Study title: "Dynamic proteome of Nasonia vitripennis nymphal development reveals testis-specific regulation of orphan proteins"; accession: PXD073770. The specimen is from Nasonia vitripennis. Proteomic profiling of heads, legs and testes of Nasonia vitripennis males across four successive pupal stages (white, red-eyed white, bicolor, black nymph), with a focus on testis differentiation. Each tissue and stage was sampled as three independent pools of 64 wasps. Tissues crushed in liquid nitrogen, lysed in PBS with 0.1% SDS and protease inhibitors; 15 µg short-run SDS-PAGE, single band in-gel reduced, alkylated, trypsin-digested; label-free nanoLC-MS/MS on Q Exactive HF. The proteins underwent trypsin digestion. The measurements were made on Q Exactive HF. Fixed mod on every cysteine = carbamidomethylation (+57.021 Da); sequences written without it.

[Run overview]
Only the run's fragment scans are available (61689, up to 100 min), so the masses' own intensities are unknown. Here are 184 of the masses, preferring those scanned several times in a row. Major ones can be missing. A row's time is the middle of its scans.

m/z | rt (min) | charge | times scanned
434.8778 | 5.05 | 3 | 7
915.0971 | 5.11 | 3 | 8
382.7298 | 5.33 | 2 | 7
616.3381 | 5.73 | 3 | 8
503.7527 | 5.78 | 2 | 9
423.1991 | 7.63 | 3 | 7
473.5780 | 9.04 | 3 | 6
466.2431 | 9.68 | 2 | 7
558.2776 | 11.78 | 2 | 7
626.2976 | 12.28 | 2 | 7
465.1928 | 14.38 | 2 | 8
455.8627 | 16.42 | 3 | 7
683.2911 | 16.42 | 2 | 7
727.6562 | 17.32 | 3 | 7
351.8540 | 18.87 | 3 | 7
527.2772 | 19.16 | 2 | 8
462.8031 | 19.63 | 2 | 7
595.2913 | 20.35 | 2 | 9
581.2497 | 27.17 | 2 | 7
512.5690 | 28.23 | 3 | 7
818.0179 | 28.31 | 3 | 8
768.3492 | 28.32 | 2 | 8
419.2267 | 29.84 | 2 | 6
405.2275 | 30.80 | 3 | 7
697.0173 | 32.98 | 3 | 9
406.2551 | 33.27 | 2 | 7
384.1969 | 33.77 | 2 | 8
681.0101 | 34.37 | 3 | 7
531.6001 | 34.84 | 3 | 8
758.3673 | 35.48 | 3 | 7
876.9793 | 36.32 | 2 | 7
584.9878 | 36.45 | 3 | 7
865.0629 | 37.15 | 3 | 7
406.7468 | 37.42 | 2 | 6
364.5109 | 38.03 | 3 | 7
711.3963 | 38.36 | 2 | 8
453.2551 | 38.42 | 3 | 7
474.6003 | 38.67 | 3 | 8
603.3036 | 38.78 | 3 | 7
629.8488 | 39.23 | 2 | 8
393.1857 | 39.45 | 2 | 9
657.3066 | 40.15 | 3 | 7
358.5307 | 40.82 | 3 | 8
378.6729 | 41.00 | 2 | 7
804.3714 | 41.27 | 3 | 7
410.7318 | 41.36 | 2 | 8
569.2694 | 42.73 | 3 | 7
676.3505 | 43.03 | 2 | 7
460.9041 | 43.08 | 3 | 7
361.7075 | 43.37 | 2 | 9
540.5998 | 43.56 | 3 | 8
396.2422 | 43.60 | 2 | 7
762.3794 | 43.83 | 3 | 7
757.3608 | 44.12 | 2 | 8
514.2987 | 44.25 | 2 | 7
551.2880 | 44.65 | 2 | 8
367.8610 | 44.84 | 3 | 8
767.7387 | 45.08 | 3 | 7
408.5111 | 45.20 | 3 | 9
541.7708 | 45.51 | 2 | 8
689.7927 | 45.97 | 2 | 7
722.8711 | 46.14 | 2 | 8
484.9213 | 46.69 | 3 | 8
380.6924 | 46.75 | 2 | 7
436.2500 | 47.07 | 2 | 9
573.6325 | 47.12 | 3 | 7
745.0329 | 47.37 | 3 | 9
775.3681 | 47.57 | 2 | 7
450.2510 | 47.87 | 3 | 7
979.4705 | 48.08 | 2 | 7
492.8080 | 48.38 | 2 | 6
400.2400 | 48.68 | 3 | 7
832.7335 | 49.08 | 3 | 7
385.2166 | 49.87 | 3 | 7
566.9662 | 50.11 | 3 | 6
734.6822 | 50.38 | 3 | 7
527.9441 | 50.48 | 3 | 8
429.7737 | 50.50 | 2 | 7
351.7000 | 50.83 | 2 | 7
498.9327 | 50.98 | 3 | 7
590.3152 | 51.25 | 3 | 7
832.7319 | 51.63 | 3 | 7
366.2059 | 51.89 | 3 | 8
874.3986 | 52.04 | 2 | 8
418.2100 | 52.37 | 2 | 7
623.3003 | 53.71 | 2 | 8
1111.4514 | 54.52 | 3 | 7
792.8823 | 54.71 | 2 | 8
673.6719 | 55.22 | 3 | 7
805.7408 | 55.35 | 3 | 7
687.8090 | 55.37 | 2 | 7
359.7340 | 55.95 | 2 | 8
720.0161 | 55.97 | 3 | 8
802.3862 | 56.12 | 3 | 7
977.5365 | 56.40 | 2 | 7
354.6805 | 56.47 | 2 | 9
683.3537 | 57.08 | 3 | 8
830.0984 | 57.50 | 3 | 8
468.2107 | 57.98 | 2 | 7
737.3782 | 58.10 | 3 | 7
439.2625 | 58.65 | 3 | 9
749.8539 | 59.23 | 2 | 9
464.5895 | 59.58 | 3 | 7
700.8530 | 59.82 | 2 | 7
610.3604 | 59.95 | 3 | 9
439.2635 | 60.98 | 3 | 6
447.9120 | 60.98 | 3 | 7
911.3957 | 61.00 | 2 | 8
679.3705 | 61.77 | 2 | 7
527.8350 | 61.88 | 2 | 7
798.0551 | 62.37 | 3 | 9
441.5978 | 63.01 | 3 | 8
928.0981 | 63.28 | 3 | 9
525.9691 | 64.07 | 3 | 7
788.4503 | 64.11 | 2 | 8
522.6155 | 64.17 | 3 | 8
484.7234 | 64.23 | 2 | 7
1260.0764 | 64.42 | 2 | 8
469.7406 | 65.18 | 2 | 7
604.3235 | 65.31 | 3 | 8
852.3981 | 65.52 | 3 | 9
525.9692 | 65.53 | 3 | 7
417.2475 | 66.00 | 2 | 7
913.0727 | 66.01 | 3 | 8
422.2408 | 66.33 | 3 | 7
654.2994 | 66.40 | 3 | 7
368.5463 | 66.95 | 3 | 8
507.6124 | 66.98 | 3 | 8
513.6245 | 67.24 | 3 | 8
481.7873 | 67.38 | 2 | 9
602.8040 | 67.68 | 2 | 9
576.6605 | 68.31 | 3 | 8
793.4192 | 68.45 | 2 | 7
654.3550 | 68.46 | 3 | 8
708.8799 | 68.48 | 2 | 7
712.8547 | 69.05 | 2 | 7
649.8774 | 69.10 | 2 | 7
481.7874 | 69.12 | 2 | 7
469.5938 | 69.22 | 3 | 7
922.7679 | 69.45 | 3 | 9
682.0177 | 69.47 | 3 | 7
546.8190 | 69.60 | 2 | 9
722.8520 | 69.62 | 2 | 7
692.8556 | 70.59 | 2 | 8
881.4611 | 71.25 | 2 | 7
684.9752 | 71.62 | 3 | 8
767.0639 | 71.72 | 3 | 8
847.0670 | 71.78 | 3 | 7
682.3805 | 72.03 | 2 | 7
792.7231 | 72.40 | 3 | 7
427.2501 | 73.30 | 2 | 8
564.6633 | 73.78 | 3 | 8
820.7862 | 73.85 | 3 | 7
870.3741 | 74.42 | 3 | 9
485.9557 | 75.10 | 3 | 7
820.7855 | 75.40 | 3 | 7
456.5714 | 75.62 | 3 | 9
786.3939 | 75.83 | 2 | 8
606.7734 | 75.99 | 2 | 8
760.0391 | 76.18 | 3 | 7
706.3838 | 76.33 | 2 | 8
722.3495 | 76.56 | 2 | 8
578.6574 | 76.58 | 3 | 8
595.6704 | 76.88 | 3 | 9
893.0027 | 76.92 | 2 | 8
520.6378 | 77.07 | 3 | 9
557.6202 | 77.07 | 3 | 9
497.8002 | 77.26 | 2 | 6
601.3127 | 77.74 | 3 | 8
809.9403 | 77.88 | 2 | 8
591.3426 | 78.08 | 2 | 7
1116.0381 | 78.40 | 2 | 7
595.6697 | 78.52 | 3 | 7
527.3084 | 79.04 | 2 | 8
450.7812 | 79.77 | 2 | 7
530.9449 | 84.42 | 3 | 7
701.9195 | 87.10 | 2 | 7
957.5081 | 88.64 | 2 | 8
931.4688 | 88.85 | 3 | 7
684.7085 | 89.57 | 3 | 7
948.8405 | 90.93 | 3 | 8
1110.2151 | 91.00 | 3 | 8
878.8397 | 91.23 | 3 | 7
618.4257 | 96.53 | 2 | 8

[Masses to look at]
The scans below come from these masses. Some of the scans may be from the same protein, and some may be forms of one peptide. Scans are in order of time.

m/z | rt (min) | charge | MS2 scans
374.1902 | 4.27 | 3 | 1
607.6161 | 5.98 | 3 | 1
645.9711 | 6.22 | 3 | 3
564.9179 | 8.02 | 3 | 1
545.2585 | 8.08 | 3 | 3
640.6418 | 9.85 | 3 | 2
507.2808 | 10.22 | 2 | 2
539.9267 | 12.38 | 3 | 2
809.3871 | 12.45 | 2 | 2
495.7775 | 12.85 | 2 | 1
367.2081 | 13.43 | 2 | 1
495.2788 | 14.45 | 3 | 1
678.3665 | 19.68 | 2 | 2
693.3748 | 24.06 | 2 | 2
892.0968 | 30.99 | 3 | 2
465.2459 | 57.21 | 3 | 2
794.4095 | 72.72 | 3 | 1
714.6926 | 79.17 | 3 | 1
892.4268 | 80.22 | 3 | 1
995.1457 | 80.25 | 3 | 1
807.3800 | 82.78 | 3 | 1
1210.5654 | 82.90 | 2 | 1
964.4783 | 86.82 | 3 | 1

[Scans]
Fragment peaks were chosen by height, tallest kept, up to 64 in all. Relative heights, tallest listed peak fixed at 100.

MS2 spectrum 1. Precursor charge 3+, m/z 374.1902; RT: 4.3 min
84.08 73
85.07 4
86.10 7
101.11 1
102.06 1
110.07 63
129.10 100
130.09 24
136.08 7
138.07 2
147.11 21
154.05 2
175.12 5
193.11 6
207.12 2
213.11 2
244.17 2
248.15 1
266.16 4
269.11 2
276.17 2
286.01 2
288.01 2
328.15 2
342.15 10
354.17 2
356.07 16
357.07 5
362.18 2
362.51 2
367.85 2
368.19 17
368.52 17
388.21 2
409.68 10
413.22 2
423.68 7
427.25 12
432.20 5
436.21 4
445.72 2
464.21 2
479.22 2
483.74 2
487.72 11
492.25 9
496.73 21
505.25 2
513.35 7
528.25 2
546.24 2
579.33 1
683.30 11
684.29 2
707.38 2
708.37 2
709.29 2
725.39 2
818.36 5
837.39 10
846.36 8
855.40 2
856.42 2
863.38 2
Ion assignments:
147.11: y1 +K
492.25: y7^2+
269.11: b2 +HM
213.11: b3^2+ +R
683.30: b5 +EE
342.15: b5^2+
846.36: b6 +Y
423.68: b6^2+
487.72: b7^2+ +K
129.10: y1-18
130.09: y1-17
483.74: y7-17^2+
479.22: b7-17^2+
818.36: a6
368.19: parent-18^3+
368.52: parent-17^3+
84.08: Imm-K-17
101.11: Imm-K
102.06: Imm-E
110.07: Imm-H
136.08: Imm-Y
Candidate sequences:
- HMREEYKK (prob. 99%)
Source protein: Coatomer subunit beta' (A0A7M7PV02)

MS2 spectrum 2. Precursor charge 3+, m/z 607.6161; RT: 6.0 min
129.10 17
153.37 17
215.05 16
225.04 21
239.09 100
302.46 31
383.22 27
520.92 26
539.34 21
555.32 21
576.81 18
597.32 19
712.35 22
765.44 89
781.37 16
Ion assignments:
539.34: y4
765.44: y6 +PE
383.22: y6^2+
597.32: y10^2+
712.35: y12^2+ +DD
520.92: y13^3+ +H
129.10: y1-18
Candidate sequences:
- MEHDDGKNEPEHVRK (prob. 90%)
Source protein: RRM domain-containing protein (100123675, A0A7M7PZM6)

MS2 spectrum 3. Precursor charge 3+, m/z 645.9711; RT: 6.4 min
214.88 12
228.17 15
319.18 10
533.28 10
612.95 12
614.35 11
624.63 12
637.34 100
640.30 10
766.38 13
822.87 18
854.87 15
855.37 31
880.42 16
Ion assignments:
637.34: y5
319.18: y5^2+
766.38: y6 +E
880.42: y7 +N
533.28: y9^2+ +GK
854.87: y14^2+
612.95: y15^3+ +K
228.17: b2 +VK
822.87: b14-18^2+
624.63: parent-64^3+
640.30: parent-17^3+
Candidate sequences:
- VKM[+15.9949]EHDDGKNEPEHVR (prob. 90%)
Source protein: RRM domain-containing protein (100123675, A0A7M7PZM6)

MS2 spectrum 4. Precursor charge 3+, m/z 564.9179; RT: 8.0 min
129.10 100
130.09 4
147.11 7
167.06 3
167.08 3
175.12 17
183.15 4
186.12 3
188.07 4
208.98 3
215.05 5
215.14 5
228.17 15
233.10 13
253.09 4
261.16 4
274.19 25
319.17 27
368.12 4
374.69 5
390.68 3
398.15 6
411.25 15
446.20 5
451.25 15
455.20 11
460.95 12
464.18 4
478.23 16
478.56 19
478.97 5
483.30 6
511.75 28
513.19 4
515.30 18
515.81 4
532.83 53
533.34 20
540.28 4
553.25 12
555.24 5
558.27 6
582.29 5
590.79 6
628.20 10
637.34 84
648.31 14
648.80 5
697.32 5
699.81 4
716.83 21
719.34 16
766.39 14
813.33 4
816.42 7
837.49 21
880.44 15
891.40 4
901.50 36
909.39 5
Compared with scan 2, the neutral mass is about 128.09 Da lighter. Moved by the same mass, divided by the ion's charge: scan 2's y4 to 411.25 (y3 here), y6 to 637.34 (y5 here), y6^2+ to 319.17 (y5^2+ here), y12^2+ to 648.31 (y11^2+ here), y13^3+ to 478.23 (y12^3+ here).
Ion assignments:
175.12: y1 +R
274.19: y2 +V
411.25: y3 +H
540.28: y4 +E
637.34: y5 +P
319.17: y5^2+
766.39: y6 +E
880.44: y7 +N
590.79: y10^2+ +DGK
648.31: y11^2+ +D
716.83: y12^2+ +H
478.23: y12^3+
398.15: b3 +MEH
513.19: b4 +D
628.20: b5 +D
813.33: b7 +GK
464.18: b8^2+ +N
374.69: y6-18^2+
233.10: a2
478.56: y12^3+ iso1
Candidate sequences:
- MEHDDGKNEPEHVR (prob. 99%)
Source protein: RRM domain-containing protein (100123675, A0A7M7PZM6)

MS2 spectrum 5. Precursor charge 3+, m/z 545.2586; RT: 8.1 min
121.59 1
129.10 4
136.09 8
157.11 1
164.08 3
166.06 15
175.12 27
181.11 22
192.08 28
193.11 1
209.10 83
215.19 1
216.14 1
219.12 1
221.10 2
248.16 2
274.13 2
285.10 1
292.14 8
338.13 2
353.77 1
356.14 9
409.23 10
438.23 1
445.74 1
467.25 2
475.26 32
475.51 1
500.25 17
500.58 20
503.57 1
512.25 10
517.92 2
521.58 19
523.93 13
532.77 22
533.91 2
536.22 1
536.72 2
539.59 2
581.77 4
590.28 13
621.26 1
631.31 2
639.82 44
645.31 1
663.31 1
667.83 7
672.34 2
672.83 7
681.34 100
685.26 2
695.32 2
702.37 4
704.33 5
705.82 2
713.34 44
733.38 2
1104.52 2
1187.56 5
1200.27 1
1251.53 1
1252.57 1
Ion assignments:
175.12: y1 +R
409.23: y3 +PH
475.26: y8^2+
532.77: y9^2+ +D
590.28: y10^2+ +D
639.82: y11^2+ +V
713.34: y12^2+ +M[+15.9949]
521.58: y13^3+ +H
209.10: b2 +AH
356.14: b3 +M[+15.9949]
685.26: b6 +VDD
157.11: y1-18
733.38: y6-17
581.77: y10-17^2+
631.31: y11-17^2+
681.34: y12-64^2+
704.33: y12-18^2+
292.14: b3-64
338.13: b3-18
181.11: a2
523.93: parent-64^3+
539.59: parent-17^3+
285.10: internal-HM[+15.9949]
Candidate sequences:
- AHM[+15.9949]VDDAQNARPHR (prob. 99%)
Source protein: RRM domain-containing protein (100123675, A0A7M7PZM6)

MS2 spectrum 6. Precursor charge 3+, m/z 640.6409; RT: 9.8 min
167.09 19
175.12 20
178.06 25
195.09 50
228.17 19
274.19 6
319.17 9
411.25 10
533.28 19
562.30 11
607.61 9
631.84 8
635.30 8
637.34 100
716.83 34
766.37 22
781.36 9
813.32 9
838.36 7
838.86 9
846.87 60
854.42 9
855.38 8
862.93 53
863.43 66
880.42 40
Relative to scan 3, the neutral mass is about 15.99 Da lighter. Recurring here: scan 3's b2, y5, y5^2+, y6, y7 and y9^2+. Moved by the same mass, divided by the ion's charge: scan 3's y14^2+ to 846.87, y15^3+ to 607.61.
Ion assignments:
175.12: y1 +R
274.19: y2 +V
411.25: y3 +H
637.34: y5 +PE
319.17: y5^2+
766.37: y6 +E
880.42: y7 +N
533.28: y9^2+ +GK
716.83: y12^2+ +HDD
781.36: y13^2+ +E
846.87: y14^2+ +M
607.61: y15^3+ +K
228.17: b2 +VK
855.38: b7
838.36: b7-17
Candidate sequences:
- VKMEHDDGKNEPEHVR (prob. 99%)
Source protein: RRM domain-containing protein (100123675, A0A7M7PZM6)

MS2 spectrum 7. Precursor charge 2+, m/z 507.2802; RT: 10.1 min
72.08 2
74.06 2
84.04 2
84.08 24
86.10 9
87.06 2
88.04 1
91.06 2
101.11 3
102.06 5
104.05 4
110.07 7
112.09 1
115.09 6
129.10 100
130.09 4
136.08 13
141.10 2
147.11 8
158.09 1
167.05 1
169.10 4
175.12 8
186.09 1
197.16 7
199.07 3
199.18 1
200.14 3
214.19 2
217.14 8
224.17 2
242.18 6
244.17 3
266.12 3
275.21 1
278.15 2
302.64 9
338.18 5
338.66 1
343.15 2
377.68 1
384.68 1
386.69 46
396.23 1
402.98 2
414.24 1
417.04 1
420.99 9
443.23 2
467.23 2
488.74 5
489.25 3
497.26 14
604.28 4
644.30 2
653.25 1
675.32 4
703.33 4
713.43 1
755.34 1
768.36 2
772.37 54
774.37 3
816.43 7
Ion assignments:
175.12: y1 +R
338.18: y2 +Y
467.23: y3 +E
604.28: y4 +H
302.64: y4^2+
675.32: y5 +A
772.37: y6 +P
386.69: y6^2+
443.23: y7^2+ +I
242.18: b2 +KI
158.09: y1-17
755.34: y6-17
377.68: y6-18^2+
224.17: b2-18
101.11: a1
214.19: a2
141.10: internal-PA-28
169.10: internal-PA
84.04: Imm-E-18
84.08: Imm-K-17
86.10: Imm-L/I
102.06: Imm-E
110.07: Imm-H
112.09: Imm-R-17
136.08: Imm-Y
Candidate sequences:
- KIPAHEYR (prob. 99%)
Source protein: Coatomer subunit beta' (A0A7M7PV02)

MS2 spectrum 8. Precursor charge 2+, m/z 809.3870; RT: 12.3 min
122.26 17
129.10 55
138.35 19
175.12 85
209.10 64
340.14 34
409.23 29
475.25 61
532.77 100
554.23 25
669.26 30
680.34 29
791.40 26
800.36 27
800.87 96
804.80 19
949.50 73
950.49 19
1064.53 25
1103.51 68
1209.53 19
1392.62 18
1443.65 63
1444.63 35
Compared with scan 5, the neutral mass is about 15.99 Da lighter. Recurring here: that scan's b2, y1, y3, y8^2+ and y9^2+. Shifted by that mass: that scan's b3 to 340.14, b6 to 669.26.
Ion assignments:
175.12: y1 +R
409.23: y3 +PH
949.50: y8
475.25: y8^2+
1064.53: y9 +D
532.77: y9^2+
209.10: b2 +AH
340.14: b3 +M
554.23: b5 +VD
669.26: b6 +D
1209.53: b11
1443.65: b13 +PH
1392.62: y12-17
800.36: parent-18^2+
800.87: parent-17^2+
Candidate sequences:
- AHMVDDAQNARPHR (prob. 90%)
Source protein: RRM domain-containing protein (100123675, A0A7M7PZM6)

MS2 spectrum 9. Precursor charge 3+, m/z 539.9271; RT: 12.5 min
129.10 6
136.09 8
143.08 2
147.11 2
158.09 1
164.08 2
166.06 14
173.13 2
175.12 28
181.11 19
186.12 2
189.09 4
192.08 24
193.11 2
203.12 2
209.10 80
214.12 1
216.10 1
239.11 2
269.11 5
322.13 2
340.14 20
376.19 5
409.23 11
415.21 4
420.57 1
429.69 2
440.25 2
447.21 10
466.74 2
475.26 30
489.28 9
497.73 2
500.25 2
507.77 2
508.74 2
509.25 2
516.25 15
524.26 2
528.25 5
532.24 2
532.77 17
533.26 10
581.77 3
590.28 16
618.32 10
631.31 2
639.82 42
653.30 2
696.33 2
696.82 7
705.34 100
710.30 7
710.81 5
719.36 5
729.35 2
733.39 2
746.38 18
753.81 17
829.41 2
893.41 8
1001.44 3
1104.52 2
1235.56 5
Same neutral mass as scan 8, in a different charge state and at about the same time. The peaks in common include that scan's b2, b3, y1, y3, y8^2+ and y9^2+.
Ion assignments:
175.12: y1 +R
409.23: y3 +PH
475.26: y8^2+
532.77: y9^2+ +D
590.28: y10^2+ +D
639.82: y11^2+ +V
705.34: y12^2+ +M
516.25: y13^3+ +H
209.10: b2 +AH
340.14: b3 +M
158.09: y1-17
733.39: y6-17
466.74: y8-17^2+
524.26: y9-17^2+
581.77: y10-17^2+
631.31: y11-17^2+
696.33: y12-18^2+
696.82: y12-17^2+
322.13: b3-18
181.11: a2
269.11: internal-HM
Candidate sequences:
- AHMVDDAQNARPHR (prob. 99%)
Source protein: RRM domain-containing protein (100123675, A0A7M7PZM6)

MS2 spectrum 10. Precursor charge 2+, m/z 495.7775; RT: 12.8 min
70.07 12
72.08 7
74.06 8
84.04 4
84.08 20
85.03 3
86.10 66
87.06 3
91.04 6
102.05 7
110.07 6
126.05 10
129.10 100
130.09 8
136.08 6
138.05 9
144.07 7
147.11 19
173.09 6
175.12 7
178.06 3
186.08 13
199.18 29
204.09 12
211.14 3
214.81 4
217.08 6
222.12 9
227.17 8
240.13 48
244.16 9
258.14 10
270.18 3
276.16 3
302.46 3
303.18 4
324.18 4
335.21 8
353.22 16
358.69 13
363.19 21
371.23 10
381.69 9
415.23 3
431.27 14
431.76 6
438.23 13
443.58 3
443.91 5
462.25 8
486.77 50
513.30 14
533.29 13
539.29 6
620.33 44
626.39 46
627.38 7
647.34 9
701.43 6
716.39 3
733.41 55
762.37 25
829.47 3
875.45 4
Ion assignments:
147.11: y1 +K
276.16: y2 +E
363.19: y3 +S
462.25: y4 +V
533.29: y5 +A
620.33: y6 +S
733.41: y7 +L
258.14: b2 +EK
371.23: b3 +L
129.10: y1-18
130.09: y1-17
716.39: y7-17
358.69: y7-17^2+
240.13: b2-18
353.22: b3-18
102.05: a1
486.77: parent-18^2+
217.08: internal-SE
72.08: Imm-V
84.04: Imm-E-18
84.08: Imm-K-17
86.10: Imm-L/I
Candidate sequences:
- EKLSAVSEK (prob. 99%)
Source protein: Coatomer subunit beta' (A0A7M7PV02)
Probable co-eluting peptide: ILDTDKGAR [z=2] - y1 175.12, b2 227.17, y3 303.18, y4 431.27, y6 647.34, y7 762.37

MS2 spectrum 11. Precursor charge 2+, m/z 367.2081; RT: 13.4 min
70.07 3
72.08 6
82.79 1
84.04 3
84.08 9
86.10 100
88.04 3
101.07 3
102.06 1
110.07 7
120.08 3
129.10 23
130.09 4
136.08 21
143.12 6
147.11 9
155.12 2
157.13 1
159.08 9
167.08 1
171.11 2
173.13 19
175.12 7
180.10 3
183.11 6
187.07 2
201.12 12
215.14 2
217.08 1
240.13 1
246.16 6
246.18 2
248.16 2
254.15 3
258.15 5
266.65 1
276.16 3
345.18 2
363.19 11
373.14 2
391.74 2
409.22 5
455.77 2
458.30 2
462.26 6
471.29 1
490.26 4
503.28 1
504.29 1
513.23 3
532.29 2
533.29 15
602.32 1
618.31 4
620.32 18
Against scan 10, the neutral mass is about 257.14 Da lighter. The peaks in common include scan 10's y1, y2, y3, y4, y5 and y6.
Ion assignments:
147.11: y1 +K
276.16: y2 +E
363.19: y3 +S
462.26: y4 +V
533.29: y5 +A
620.32: y6 +S
201.12: b2 +LS
129.10: y1-18
130.09: y1-17
258.15: y2-18
345.18: y3-18
602.32: y6-18
183.11: b2-18
254.15: b3-18
173.13: a2
143.12: internal-AV-28
159.08: internal-SA
171.11: internal-AV
217.08: internal-SE
72.08: Imm-V
84.04: Imm-E-18
84.08: Imm-K-17
86.10: Imm-L/I
102.06: Imm-E
Candidate sequences:
- LSAVSEK (prob. 98%)
Source protein: Coatomer subunit beta' (A0A7M7PV02)

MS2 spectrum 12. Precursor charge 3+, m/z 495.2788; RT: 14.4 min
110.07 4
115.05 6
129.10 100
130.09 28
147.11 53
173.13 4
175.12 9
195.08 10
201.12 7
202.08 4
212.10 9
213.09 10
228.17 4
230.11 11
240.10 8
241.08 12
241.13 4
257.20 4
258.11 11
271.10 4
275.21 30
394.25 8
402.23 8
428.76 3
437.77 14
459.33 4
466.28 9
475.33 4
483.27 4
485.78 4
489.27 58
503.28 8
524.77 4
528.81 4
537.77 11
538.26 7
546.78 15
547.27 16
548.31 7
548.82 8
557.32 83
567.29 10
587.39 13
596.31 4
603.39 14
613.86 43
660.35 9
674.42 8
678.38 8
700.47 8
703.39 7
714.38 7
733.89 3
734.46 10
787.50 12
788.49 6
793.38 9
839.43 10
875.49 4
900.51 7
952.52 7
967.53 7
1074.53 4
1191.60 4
Ion assignments:
147.11: y1 +K
275.21: y2 +K
475.33: y4 +TV
603.39: y6 +GA
674.42: y7 +A
402.23: y8^2+ +E
900.51: y9 +P
528.81: y10^2+ +R
557.32: y11^2+ +G
613.86: y12^2+ +I
258.11: b2 +QE
129.10: y1-18
130.09: y1-17
257.20: y2-18
548.31: y11-18^2+
240.10: b2-18
241.08: b2-17
567.29: b5-17
793.38: b7-17
546.78: b11-18^2+
547.27: b11-17^2+
1191.60: b12-18
596.31: b12-18^2+
660.35: b13-18^2+
230.11: a2
489.27: parent-18^3+
173.13: internal-TV-28
201.12: internal-TV
228.17: internal-VK
548.82: y11-18^2+ iso1
Candidate sequences:
- QEIGRPEAGATVKK (prob. 99%)
Source protein: RRM domain-containing protein (100123675, A0A7M7PZM6)
Probable co-eluting peptide: GGSSLQAIKK [z=2] - b2 115.05, b3 202.08, y4 459.33, y5 587.39, y7 787.50

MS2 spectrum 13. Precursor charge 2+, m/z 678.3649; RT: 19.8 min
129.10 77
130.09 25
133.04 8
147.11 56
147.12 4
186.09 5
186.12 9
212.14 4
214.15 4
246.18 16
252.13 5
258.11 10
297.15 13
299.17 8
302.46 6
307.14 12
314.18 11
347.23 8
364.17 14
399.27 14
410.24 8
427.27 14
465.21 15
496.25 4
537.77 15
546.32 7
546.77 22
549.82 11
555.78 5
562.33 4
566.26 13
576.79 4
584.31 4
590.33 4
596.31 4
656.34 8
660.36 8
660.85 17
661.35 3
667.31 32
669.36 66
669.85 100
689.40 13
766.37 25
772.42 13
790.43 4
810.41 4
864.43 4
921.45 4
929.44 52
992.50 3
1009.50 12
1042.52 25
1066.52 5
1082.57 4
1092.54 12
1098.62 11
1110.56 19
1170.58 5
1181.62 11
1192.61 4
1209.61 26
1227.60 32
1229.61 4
Compared with scan 12, this peptide measures about 128.10 Da lighter. Recurring here: that scan's b2 and y1. Moved by the same mass, divided by the ion's charge: that scan's y4 to 347.23 (y3 here), y7 to 546.32 (y6 here), y9 to 772.42 (y8 here), y12^2+ to 549.82 (y11^2+ here).
Ion assignments:
147.11: y1 +K
246.18: y2 +V
347.23: y3 +T
546.32: y6 +AGA
772.42: y8 +PE
1098.62: y11 +IGR
549.82: y11^2+
258.11: b2 +QE
584.31: b5 +IGR
810.41: b7 +PE
1009.50: b10 +AGA
1110.56: b11 +T
555.78: b11^2+
1209.61: b12 +V
129.10: y1-18
130.09: y1-17
921.45: b9-17
496.25: b10-18^2+
1092.54: b11-18
546.77: b11-18^2+
1192.61: b12-17
596.31: b12-18^2+
1181.62: a12
669.36: parent-18^2+
669.85: parent-17^2+
Candidate sequences:
- QEIGRPEAGATVK (prob. 99%)
Source protein: RRM domain-containing protein (100123675, A0A7M7PZM6)
Probable co-eluting peptide: KGQIYVTTTGCK [z=2] - b2 186.12, y2 307.14, b3 314.18, y3 364.17, b4 427.27, y4 465.21, y5 566.26, b5 590.33, y6 667.31, b6 689.40, y7 766.37, y8 929.44, y9 1042.52, y10 1170.58, y11 1227.60

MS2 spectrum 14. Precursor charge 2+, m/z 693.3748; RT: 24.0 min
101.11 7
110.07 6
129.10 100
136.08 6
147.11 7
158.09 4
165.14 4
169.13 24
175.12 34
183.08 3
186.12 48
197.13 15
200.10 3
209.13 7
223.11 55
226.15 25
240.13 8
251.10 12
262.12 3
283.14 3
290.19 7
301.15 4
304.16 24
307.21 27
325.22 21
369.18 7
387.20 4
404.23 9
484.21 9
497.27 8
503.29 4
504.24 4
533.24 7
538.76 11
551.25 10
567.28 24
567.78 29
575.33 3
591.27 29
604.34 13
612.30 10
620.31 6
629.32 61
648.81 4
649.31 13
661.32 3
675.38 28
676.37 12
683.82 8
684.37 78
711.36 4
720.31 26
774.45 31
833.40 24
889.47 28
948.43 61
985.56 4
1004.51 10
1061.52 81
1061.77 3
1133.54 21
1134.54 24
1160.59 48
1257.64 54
Ion assignments:
175.12: y1 +R
404.23: y3 +TQ
503.29: y4 +V
604.34: y5 +T
675.38: y6 +A
774.45: y7 +V
889.47: y8 +D
1004.51: y9 +D
1061.52: y10 +G
1160.59: y11 +V
1257.64: y12 +P
629.32: y12^2+
226.15: b2 +KP
325.22: b3 +V
497.27: b5 +GD
612.30: b6 +D
711.36: b7 +V
158.09: y1-17
387.20: y3-17
620.31: y12-18^2+
209.13: b2-17
307.21: b3-18
101.11: a1
684.37: parent-18^2+
169.13: internal-PV-28
197.13: internal-PV
369.18: internal-PVGD
484.21: internal-PVGDD
Candidate sequences:
- KPVGDDVATVTQR (prob. 99%)
Source protein: Coatomer subunit beta' (A0A7M7PV02)
Probable co-eluting peptide: SYGKDLESAEER [z=2] - b2 251.10, y2 304.16, y4 504.24, b5 551.25, y5 591.27, y6 720.31, y7 833.40, y8 948.43, y10 1133.54

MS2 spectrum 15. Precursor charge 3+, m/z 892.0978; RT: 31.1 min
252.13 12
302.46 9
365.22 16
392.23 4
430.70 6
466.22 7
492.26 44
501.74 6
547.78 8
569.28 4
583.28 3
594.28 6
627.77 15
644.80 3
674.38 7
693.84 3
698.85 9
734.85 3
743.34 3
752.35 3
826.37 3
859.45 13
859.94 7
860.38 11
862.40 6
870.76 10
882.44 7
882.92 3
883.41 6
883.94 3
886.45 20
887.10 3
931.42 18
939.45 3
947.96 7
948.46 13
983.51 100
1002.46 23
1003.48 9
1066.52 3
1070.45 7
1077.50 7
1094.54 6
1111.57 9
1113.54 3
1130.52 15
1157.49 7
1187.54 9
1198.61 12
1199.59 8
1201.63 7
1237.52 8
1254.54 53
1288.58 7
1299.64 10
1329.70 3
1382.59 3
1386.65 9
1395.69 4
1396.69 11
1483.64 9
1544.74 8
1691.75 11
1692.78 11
Ion assignments:
674.38: y5
886.45: y7 +PD
983.51: y8 +P
492.26: y8^2+
1111.57: y9 +Q
1198.61: y10 +S
1299.64: y11 +T
1386.65: y12 +S
693.84: y12^2+
1544.74: y14 +GT
860.38: b7
430.70: b7^2+
931.42: b8 +A
466.22: b8^2+
1002.46: b9 +A
501.74: b9^2+
1130.52: b10 +Q
1187.54: b11 +G
594.28: b11^2+
1288.58: b12 +T
644.80: b12^2+
1691.75: b16
1094.54: y9-17
547.78: y9-17^2+
1066.52: b10-64
870.76: parent-64^3+
Candidate sequences:
- NAREEM[+15.9949]LAAQGTSTSQPPDELKER (prob. 99%)
Source protein: Coatomer subunit beta' (A0A7M7PV02)

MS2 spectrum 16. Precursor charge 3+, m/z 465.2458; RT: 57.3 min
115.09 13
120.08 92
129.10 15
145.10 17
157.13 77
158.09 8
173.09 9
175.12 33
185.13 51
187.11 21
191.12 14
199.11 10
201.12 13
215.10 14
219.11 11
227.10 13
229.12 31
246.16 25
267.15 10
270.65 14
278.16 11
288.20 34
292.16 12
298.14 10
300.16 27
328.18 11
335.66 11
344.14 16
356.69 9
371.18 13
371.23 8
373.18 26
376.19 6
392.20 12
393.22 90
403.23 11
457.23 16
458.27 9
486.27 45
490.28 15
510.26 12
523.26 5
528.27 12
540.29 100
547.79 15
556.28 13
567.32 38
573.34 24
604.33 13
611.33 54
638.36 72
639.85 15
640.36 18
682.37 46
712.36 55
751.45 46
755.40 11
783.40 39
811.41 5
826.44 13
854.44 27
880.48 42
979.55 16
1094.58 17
Ion assignments:
175.12: y1 +R
246.16: y2 +A
393.22: y3 +F
540.29: y4 +F
270.65: y4^2+
611.33: y5 +A
682.37: y6 +A
811.41: y7 +E
373.18: b3 +TDR
486.27: b4 +I
292.16: b5^2+ +P
712.36: b6 +E
356.69: b6^2+
783.40: b7 +A
392.20: b7^2+
854.44: b8 +A
158.09: y1-17
523.26: y4-17
458.27: a4
755.40: a7
826.44: a8
191.12: internal-AF-28
199.11: internal-PE-28
219.11: internal-AF
227.10: internal-PE
298.14: internal-PEA
120.08: Imm-F
Candidate sequences:
- TDRIPEAAFFAR (prob. 99%)
Source protein: Coatomer subunit beta' (A0A7M7PV02)

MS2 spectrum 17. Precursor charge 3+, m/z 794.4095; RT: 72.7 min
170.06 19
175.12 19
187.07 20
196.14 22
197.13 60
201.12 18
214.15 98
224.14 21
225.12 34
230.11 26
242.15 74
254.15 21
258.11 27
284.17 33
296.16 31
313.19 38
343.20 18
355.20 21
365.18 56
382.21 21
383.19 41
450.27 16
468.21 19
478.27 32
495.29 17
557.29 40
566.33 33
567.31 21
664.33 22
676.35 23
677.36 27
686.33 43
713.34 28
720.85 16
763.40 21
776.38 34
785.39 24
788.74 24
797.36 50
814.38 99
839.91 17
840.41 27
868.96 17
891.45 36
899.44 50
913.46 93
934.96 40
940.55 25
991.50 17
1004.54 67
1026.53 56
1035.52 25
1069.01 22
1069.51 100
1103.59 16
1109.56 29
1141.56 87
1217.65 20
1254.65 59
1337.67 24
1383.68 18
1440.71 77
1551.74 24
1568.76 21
Ion assignments:
284.17: y2 +HK
557.29: y4 +CL
686.33: y5 +E
814.38: y6 +Q
913.46: y7 +V
1026.53: y8 +L
1141.56: y9 +D
1254.65: y10 +L
1383.68: y11 +E
1440.71: y12 +G
1568.76: y13 +Q
899.44: y15^2+ +TQ
934.96: y16^2+ +A
991.50: y17^2+ +L
242.15: b2 +QL
313.19: b3 +A
797.36: y6-17
1551.74: y13-17
776.38: y13-17^2+
839.91: y14-18^2+
840.41: y14-17^2+
224.14: b2-18
225.12: b2-17
296.16: b3-17
382.21: b4-18
383.19: b4-17
495.29: b5-18
566.33: b6-18
567.31: b6-17
1109.56: b11-18
1337.67: b13-18
214.15: a2
788.74: parent-17^3+
187.07: internal-GE
201.12: internal-SL
230.11: internal-TQ
258.11: internal-QE
343.20: internal-ASLA
Candidate sequences:
- QLASLATQQGELDLVQECLHK (prob. 99%)
Source protein: Coatomer subunit beta' (A0A7M7PV02)

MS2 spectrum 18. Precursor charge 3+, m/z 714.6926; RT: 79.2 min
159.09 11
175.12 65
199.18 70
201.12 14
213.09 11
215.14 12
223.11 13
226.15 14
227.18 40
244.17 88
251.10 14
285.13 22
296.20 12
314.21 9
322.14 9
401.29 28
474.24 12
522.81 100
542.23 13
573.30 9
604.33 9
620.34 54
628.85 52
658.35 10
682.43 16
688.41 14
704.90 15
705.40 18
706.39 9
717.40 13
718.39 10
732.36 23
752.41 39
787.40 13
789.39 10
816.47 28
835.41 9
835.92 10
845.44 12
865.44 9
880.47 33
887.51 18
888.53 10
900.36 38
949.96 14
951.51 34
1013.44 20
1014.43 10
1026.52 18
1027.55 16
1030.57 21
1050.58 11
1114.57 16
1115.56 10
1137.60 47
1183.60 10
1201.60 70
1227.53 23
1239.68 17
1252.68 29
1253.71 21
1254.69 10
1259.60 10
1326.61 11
Ion assignments:
244.17: y2 +PK
717.40: y6
816.47: y7 +V
1030.57: y9 +DV
285.13: b2 +HF
542.23: b4 +EQ
900.36: b7 +WGD
1013.44: b8 +I
1227.53: b10 +VD
1326.61: b11 +V
949.96: b16^2+
226.15: y2-18
474.24: internal-VMKD
159.09: Imm-W
Candidate sequences:
- HFEQWGDIVDVVVMKDPK (prob. 99%)
Source protein: RRM domain-containing protein (100123675, A0A7M7PZM6)

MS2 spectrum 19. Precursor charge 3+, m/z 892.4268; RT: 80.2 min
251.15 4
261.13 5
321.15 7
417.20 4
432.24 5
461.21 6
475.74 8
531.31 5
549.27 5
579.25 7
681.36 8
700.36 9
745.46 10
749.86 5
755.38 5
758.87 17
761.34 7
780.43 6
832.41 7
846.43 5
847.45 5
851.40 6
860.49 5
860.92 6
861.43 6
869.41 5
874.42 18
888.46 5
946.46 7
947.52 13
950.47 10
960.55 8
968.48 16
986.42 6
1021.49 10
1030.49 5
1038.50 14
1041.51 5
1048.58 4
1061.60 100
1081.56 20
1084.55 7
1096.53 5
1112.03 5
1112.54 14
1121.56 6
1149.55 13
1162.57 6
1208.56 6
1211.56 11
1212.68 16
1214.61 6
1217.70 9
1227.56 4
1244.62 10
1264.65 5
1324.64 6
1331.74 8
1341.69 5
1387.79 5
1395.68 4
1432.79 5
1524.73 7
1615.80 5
Ion assignments:
986.42: b9-17
Candidate sequences:
- N[+0.9840]AREEM[+15.9949]LAAQGTSTSQPPDELKER (prob. 20%)
- NAREEM[+15.9949]LAAQ[+0.9840]GTSTSQPPDELKER (prob. 10%)
- NAREEM[+15.9949]LAAQGTSTSQ[+0.9840]PPDELKER (prob. 10%)
The site of the modification is ambiguous.
Source protein: Coatomer subunit beta' (A0A7M7PV02), if the peptide is right

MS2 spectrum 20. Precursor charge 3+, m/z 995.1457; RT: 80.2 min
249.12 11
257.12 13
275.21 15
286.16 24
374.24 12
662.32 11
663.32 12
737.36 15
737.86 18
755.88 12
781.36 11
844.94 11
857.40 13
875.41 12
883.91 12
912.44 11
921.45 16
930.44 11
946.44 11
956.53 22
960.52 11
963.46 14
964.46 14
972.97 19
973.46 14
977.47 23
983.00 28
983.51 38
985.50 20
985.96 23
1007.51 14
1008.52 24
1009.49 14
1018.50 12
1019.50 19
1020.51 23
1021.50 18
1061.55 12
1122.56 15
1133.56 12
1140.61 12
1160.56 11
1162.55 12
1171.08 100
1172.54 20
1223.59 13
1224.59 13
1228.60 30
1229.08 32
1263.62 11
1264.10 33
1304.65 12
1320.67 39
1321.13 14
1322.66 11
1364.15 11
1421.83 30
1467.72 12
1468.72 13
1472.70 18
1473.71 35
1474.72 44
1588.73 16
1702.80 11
Ion assignments:
1320.67: y11
1122.56: y18^2+
1171.08: y19^2+ +P
1228.60: y20^2+ +D
1264.10: y21^2+ +A
1364.15: y23^2+ +SL
257.12: b3 +AGQ
985.50: y16-17^2+
1162.55: y19-17^2+
1224.59: b22-18^2+
Candidate sequences:
- AGQSLADPEQYENLFPGYRESLEIEK (prob. 60%)
Source protein: Coatomer subunit beta' (A0A7M7PV02), if the peptide is right

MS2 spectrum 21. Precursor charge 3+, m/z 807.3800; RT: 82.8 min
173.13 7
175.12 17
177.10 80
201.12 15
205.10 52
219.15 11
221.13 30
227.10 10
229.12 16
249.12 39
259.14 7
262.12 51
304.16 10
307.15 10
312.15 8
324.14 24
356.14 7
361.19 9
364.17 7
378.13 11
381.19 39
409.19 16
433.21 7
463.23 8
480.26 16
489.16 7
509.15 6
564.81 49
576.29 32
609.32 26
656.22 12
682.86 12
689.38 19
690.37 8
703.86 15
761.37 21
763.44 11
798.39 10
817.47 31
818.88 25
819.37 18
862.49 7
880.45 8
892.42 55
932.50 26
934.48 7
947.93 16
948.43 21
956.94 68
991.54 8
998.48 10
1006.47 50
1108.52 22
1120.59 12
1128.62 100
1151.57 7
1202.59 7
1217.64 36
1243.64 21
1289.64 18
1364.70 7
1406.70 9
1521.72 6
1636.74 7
Ion assignments:
175.12: y1 +R
576.29: y4 +CLQ
689.38: y5 +I
817.47: y6 +K
932.50: y7 +D
1128.62: y9 +PV
564.81: y9^2+
1243.64: y10 +D
1406.70: y11 +Y
703.86: y11^2+
1521.72: y12 +D
761.37: y12^2+
818.88: y13^2+ +D
892.42: y14^2+ +F
956.94: y15^2+ +E
1006.47: y16^2+ +V
1108.52: y18^2+ +GF
205.10: b2 +GF
262.12: b3 +G
409.19: b4 +F
947.93: y15-18^2+
948.43: y15-17^2+
177.10: a2
381.19: a4
201.12: internal-VE-28
229.12: internal-VE
304.16: internal-GFV
312.15: internal-DPV
378.13: internal-FDD
433.21: internal-GFVE
509.15: internal-DDYD
Candidate sequences:
- GFGFVEFDDYDPVDKICLQR (prob. 99%)
Source protein: RRM domain-containing protein (100123675, A0A7M7PZM6)

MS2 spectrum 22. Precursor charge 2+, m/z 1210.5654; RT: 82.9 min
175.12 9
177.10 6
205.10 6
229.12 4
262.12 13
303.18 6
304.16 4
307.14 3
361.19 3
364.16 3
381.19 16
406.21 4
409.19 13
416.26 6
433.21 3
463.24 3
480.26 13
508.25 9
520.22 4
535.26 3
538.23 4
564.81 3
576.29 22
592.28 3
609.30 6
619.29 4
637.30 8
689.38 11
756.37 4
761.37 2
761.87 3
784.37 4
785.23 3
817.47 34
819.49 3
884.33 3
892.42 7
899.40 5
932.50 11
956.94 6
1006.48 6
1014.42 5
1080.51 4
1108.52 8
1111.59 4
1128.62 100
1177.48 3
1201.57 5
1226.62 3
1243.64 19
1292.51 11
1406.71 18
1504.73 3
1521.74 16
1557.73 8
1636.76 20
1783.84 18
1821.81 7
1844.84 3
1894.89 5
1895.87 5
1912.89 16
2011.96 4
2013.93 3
The same neutral mass as scan 21, at another charge and at about the same time. The peaks in common include that scan's y10, y11, y12, y12^2+, y14^2+, y15^2+, y16^2+ and y18^2+.
Ion assignments:
175.12: y1 +R
303.18: y2 +Q
416.26: y3 +L
576.29: y4 +C
689.38: y5 +I
817.47: y6 +K
932.50: y7 +D
1128.62: y9 +PV
1243.64: y10 +D
1406.71: y11 +Y
1521.74: y12 +D
761.37: y12^2+
1636.76: y13 +D
1783.84: y14 +F
892.42: y14^2+
1912.89: y15 +E
956.94: y15^2+
2011.96: y16 +V
1006.48: y16^2+
1108.52: y18^2+ +GF
205.10: b2 +GF
262.12: b3 +G
409.19: b4 +F
508.25: b5 +V
637.30: b6 +E
784.37: b7 +F
899.40: b8 +D
1014.42: b9 +D
1177.48: b10 +Y
1292.51: b11 +D
1844.84: b16
1111.59: y9-17
1226.62: y10-17
619.29: b6-18
177.10: a2
381.19: a4
480.26: a5
609.30: a6
756.37: a7
1201.57: parent-18^2+
229.12: internal-VE
304.16: internal-GFV
433.21: internal-GFVE
761.87: y12^2+ iso1
Candidate sequences:
- GFGFVEFDDYDPVDKICLQR (prob. 99%)
Source protein: RRM domain-containing protein (100123675, A0A7M7PZM6)

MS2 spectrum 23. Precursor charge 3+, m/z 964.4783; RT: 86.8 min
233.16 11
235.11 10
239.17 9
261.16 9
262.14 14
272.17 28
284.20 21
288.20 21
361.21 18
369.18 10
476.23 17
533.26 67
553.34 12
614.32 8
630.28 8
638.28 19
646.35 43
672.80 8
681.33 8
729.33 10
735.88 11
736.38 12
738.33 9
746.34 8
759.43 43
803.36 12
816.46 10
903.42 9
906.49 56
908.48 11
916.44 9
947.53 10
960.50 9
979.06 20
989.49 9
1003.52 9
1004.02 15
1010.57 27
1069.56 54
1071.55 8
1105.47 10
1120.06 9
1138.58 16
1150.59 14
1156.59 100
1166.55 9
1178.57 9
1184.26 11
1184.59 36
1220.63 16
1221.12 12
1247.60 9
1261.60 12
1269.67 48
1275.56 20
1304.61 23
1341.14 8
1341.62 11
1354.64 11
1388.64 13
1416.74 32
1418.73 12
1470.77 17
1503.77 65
Ion assignments:
262.14: y2 +DK
361.21: y3 +V
476.23: y4 +D
533.26: y5 +G
646.35: y6 +L
759.43: y7 +L
906.49: y8 +F
1069.56: y9 +Y
1156.59: y10 +S
1269.67: y11 +L
1416.74: y12 +F
1503.77: y13 +S
1304.61: y23^2+
284.20: b3 +LAV
1275.56: b12
638.28: b12^2+
1388.64: b13 +I
738.33: b14^2+ +S
1138.58: y10-18
729.33: b14-18^2+
803.36: b15-17^2+
903.42: b17-17^2+
233.16: internal-FL-28
235.11: internal-SF
261.16: internal-FL
Candidate sequences:
- LAVSCDESGKNNISFLSYFLLGDVDK (prob. 99%)
Source protein: Coatomer subunit beta' (A0A7M7PV02)

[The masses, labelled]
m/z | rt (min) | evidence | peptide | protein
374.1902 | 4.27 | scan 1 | HMREEYKK | Coatomer subunit beta' (A0A7M7PV02)
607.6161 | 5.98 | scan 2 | MEHDDGKNEPEHVRK | RRM domain-containing protein (A0A7M7PZM6)
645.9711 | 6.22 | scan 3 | VKM[+15.9949]EHDDGKNEPEHVR | RRM domain-containing protein (A0A7M7PZM6)
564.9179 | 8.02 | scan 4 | MEHDDGKNEPEHVR | RRM domain-containing protein (A0A7M7PZM6)
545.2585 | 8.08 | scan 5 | AHM[+15.9949]VDDAQNARPHR | RRM domain-containing protein (A0A7M7PZM6)
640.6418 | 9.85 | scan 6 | VKMEHDDGKNEPEHVR | RRM domain-containing protein (A0A7M7PZM6)
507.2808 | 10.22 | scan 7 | KIPAHEYR | Coatomer subunit beta' (A0A7M7PV02)
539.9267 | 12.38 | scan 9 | AHMVDDAQNARPHR | RRM domain-containing protein (A0A7M7PZM6)
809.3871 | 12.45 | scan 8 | AHMVDDAQNARPHR | RRM domain-containing protein (A0A7M7PZM6)
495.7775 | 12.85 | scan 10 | EKLSAVSEK | Coatomer subunit beta' (A0A7M7PV02)
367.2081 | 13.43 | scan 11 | LSAVSEK | Coatomer subunit beta' (A0A7M7PV02)
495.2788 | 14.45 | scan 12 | QEIGRPEAGATVKK | RRM domain-containing protein (A0A7M7PZM6)
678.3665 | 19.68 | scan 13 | QEIGRPEAGATVK | RRM domain-containing protein (A0A7M7PZM6)
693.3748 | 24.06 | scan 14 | KPVGDDVATVTQR | Coatomer subunit beta' (A0A7M7PV02)
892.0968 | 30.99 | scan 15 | NAREEM[+15.9949]LAAQGTSTSQPPDELKER | Coatomer subunit beta' (A0A7M7PV02)
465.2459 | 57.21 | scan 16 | TDRIPEAAFFAR | Coatomer subunit beta' (A0A7M7PV02)
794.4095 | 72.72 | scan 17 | QLASLATQQGELDLVQECLHK | Coatomer subunit beta' (A0A7M7PV02)
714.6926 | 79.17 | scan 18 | HFEQWGDIVDVVVMKDPK | RRM domain-containing protein (A0A7M7PZM6)
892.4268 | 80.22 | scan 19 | N[+0.9840]AREEM[+15.9949]LAAQGTSTSQPPDELKER (only a guess) | Coatomer subunit beta' (A0A7M7PV02), if the peptide is right
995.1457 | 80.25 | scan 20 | AGQSLADPEQYENLFPGYRESLEIEK (uncertain) | Coatomer subunit beta' (A0A7M7PV02), if the peptide is right
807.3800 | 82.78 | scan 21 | GFGFVEFDDYDPVDKICLQR | RRM domain-containing protein (A0A7M7PZM6)
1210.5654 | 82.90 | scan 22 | GFGFVEFDDYDPVDKICLQR | RRM domain-containing protein (A0A7M7PZM6)
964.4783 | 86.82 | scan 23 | LAVSCDESGKNNISFLSYFLLGDVDK | Coatomer subunit beta' (A0A7M7PV02)

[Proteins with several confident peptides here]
- Scans 1, 7, 10, 11, 14, 15, 16, 17 and 23: 9 peptides of Coatomer subunit beta' (A0A7M7PV02). These scans cover residues 667-687, 710-735, 743-754, 770-778, 805-820 and 829-865 of its 932 residues. Scans 19 and 20 may belong here too.
- Scans 2, 3, 4, 5, 6, 8, 9, 12, 13, 18, 21 and 22: 8 peptides of RRM domain-containing protein (100123675, A0A7M7PZM6). These scans cover residues 2-18, 36-53, 68-81, 96-109 and 150-169 of its 371 residues.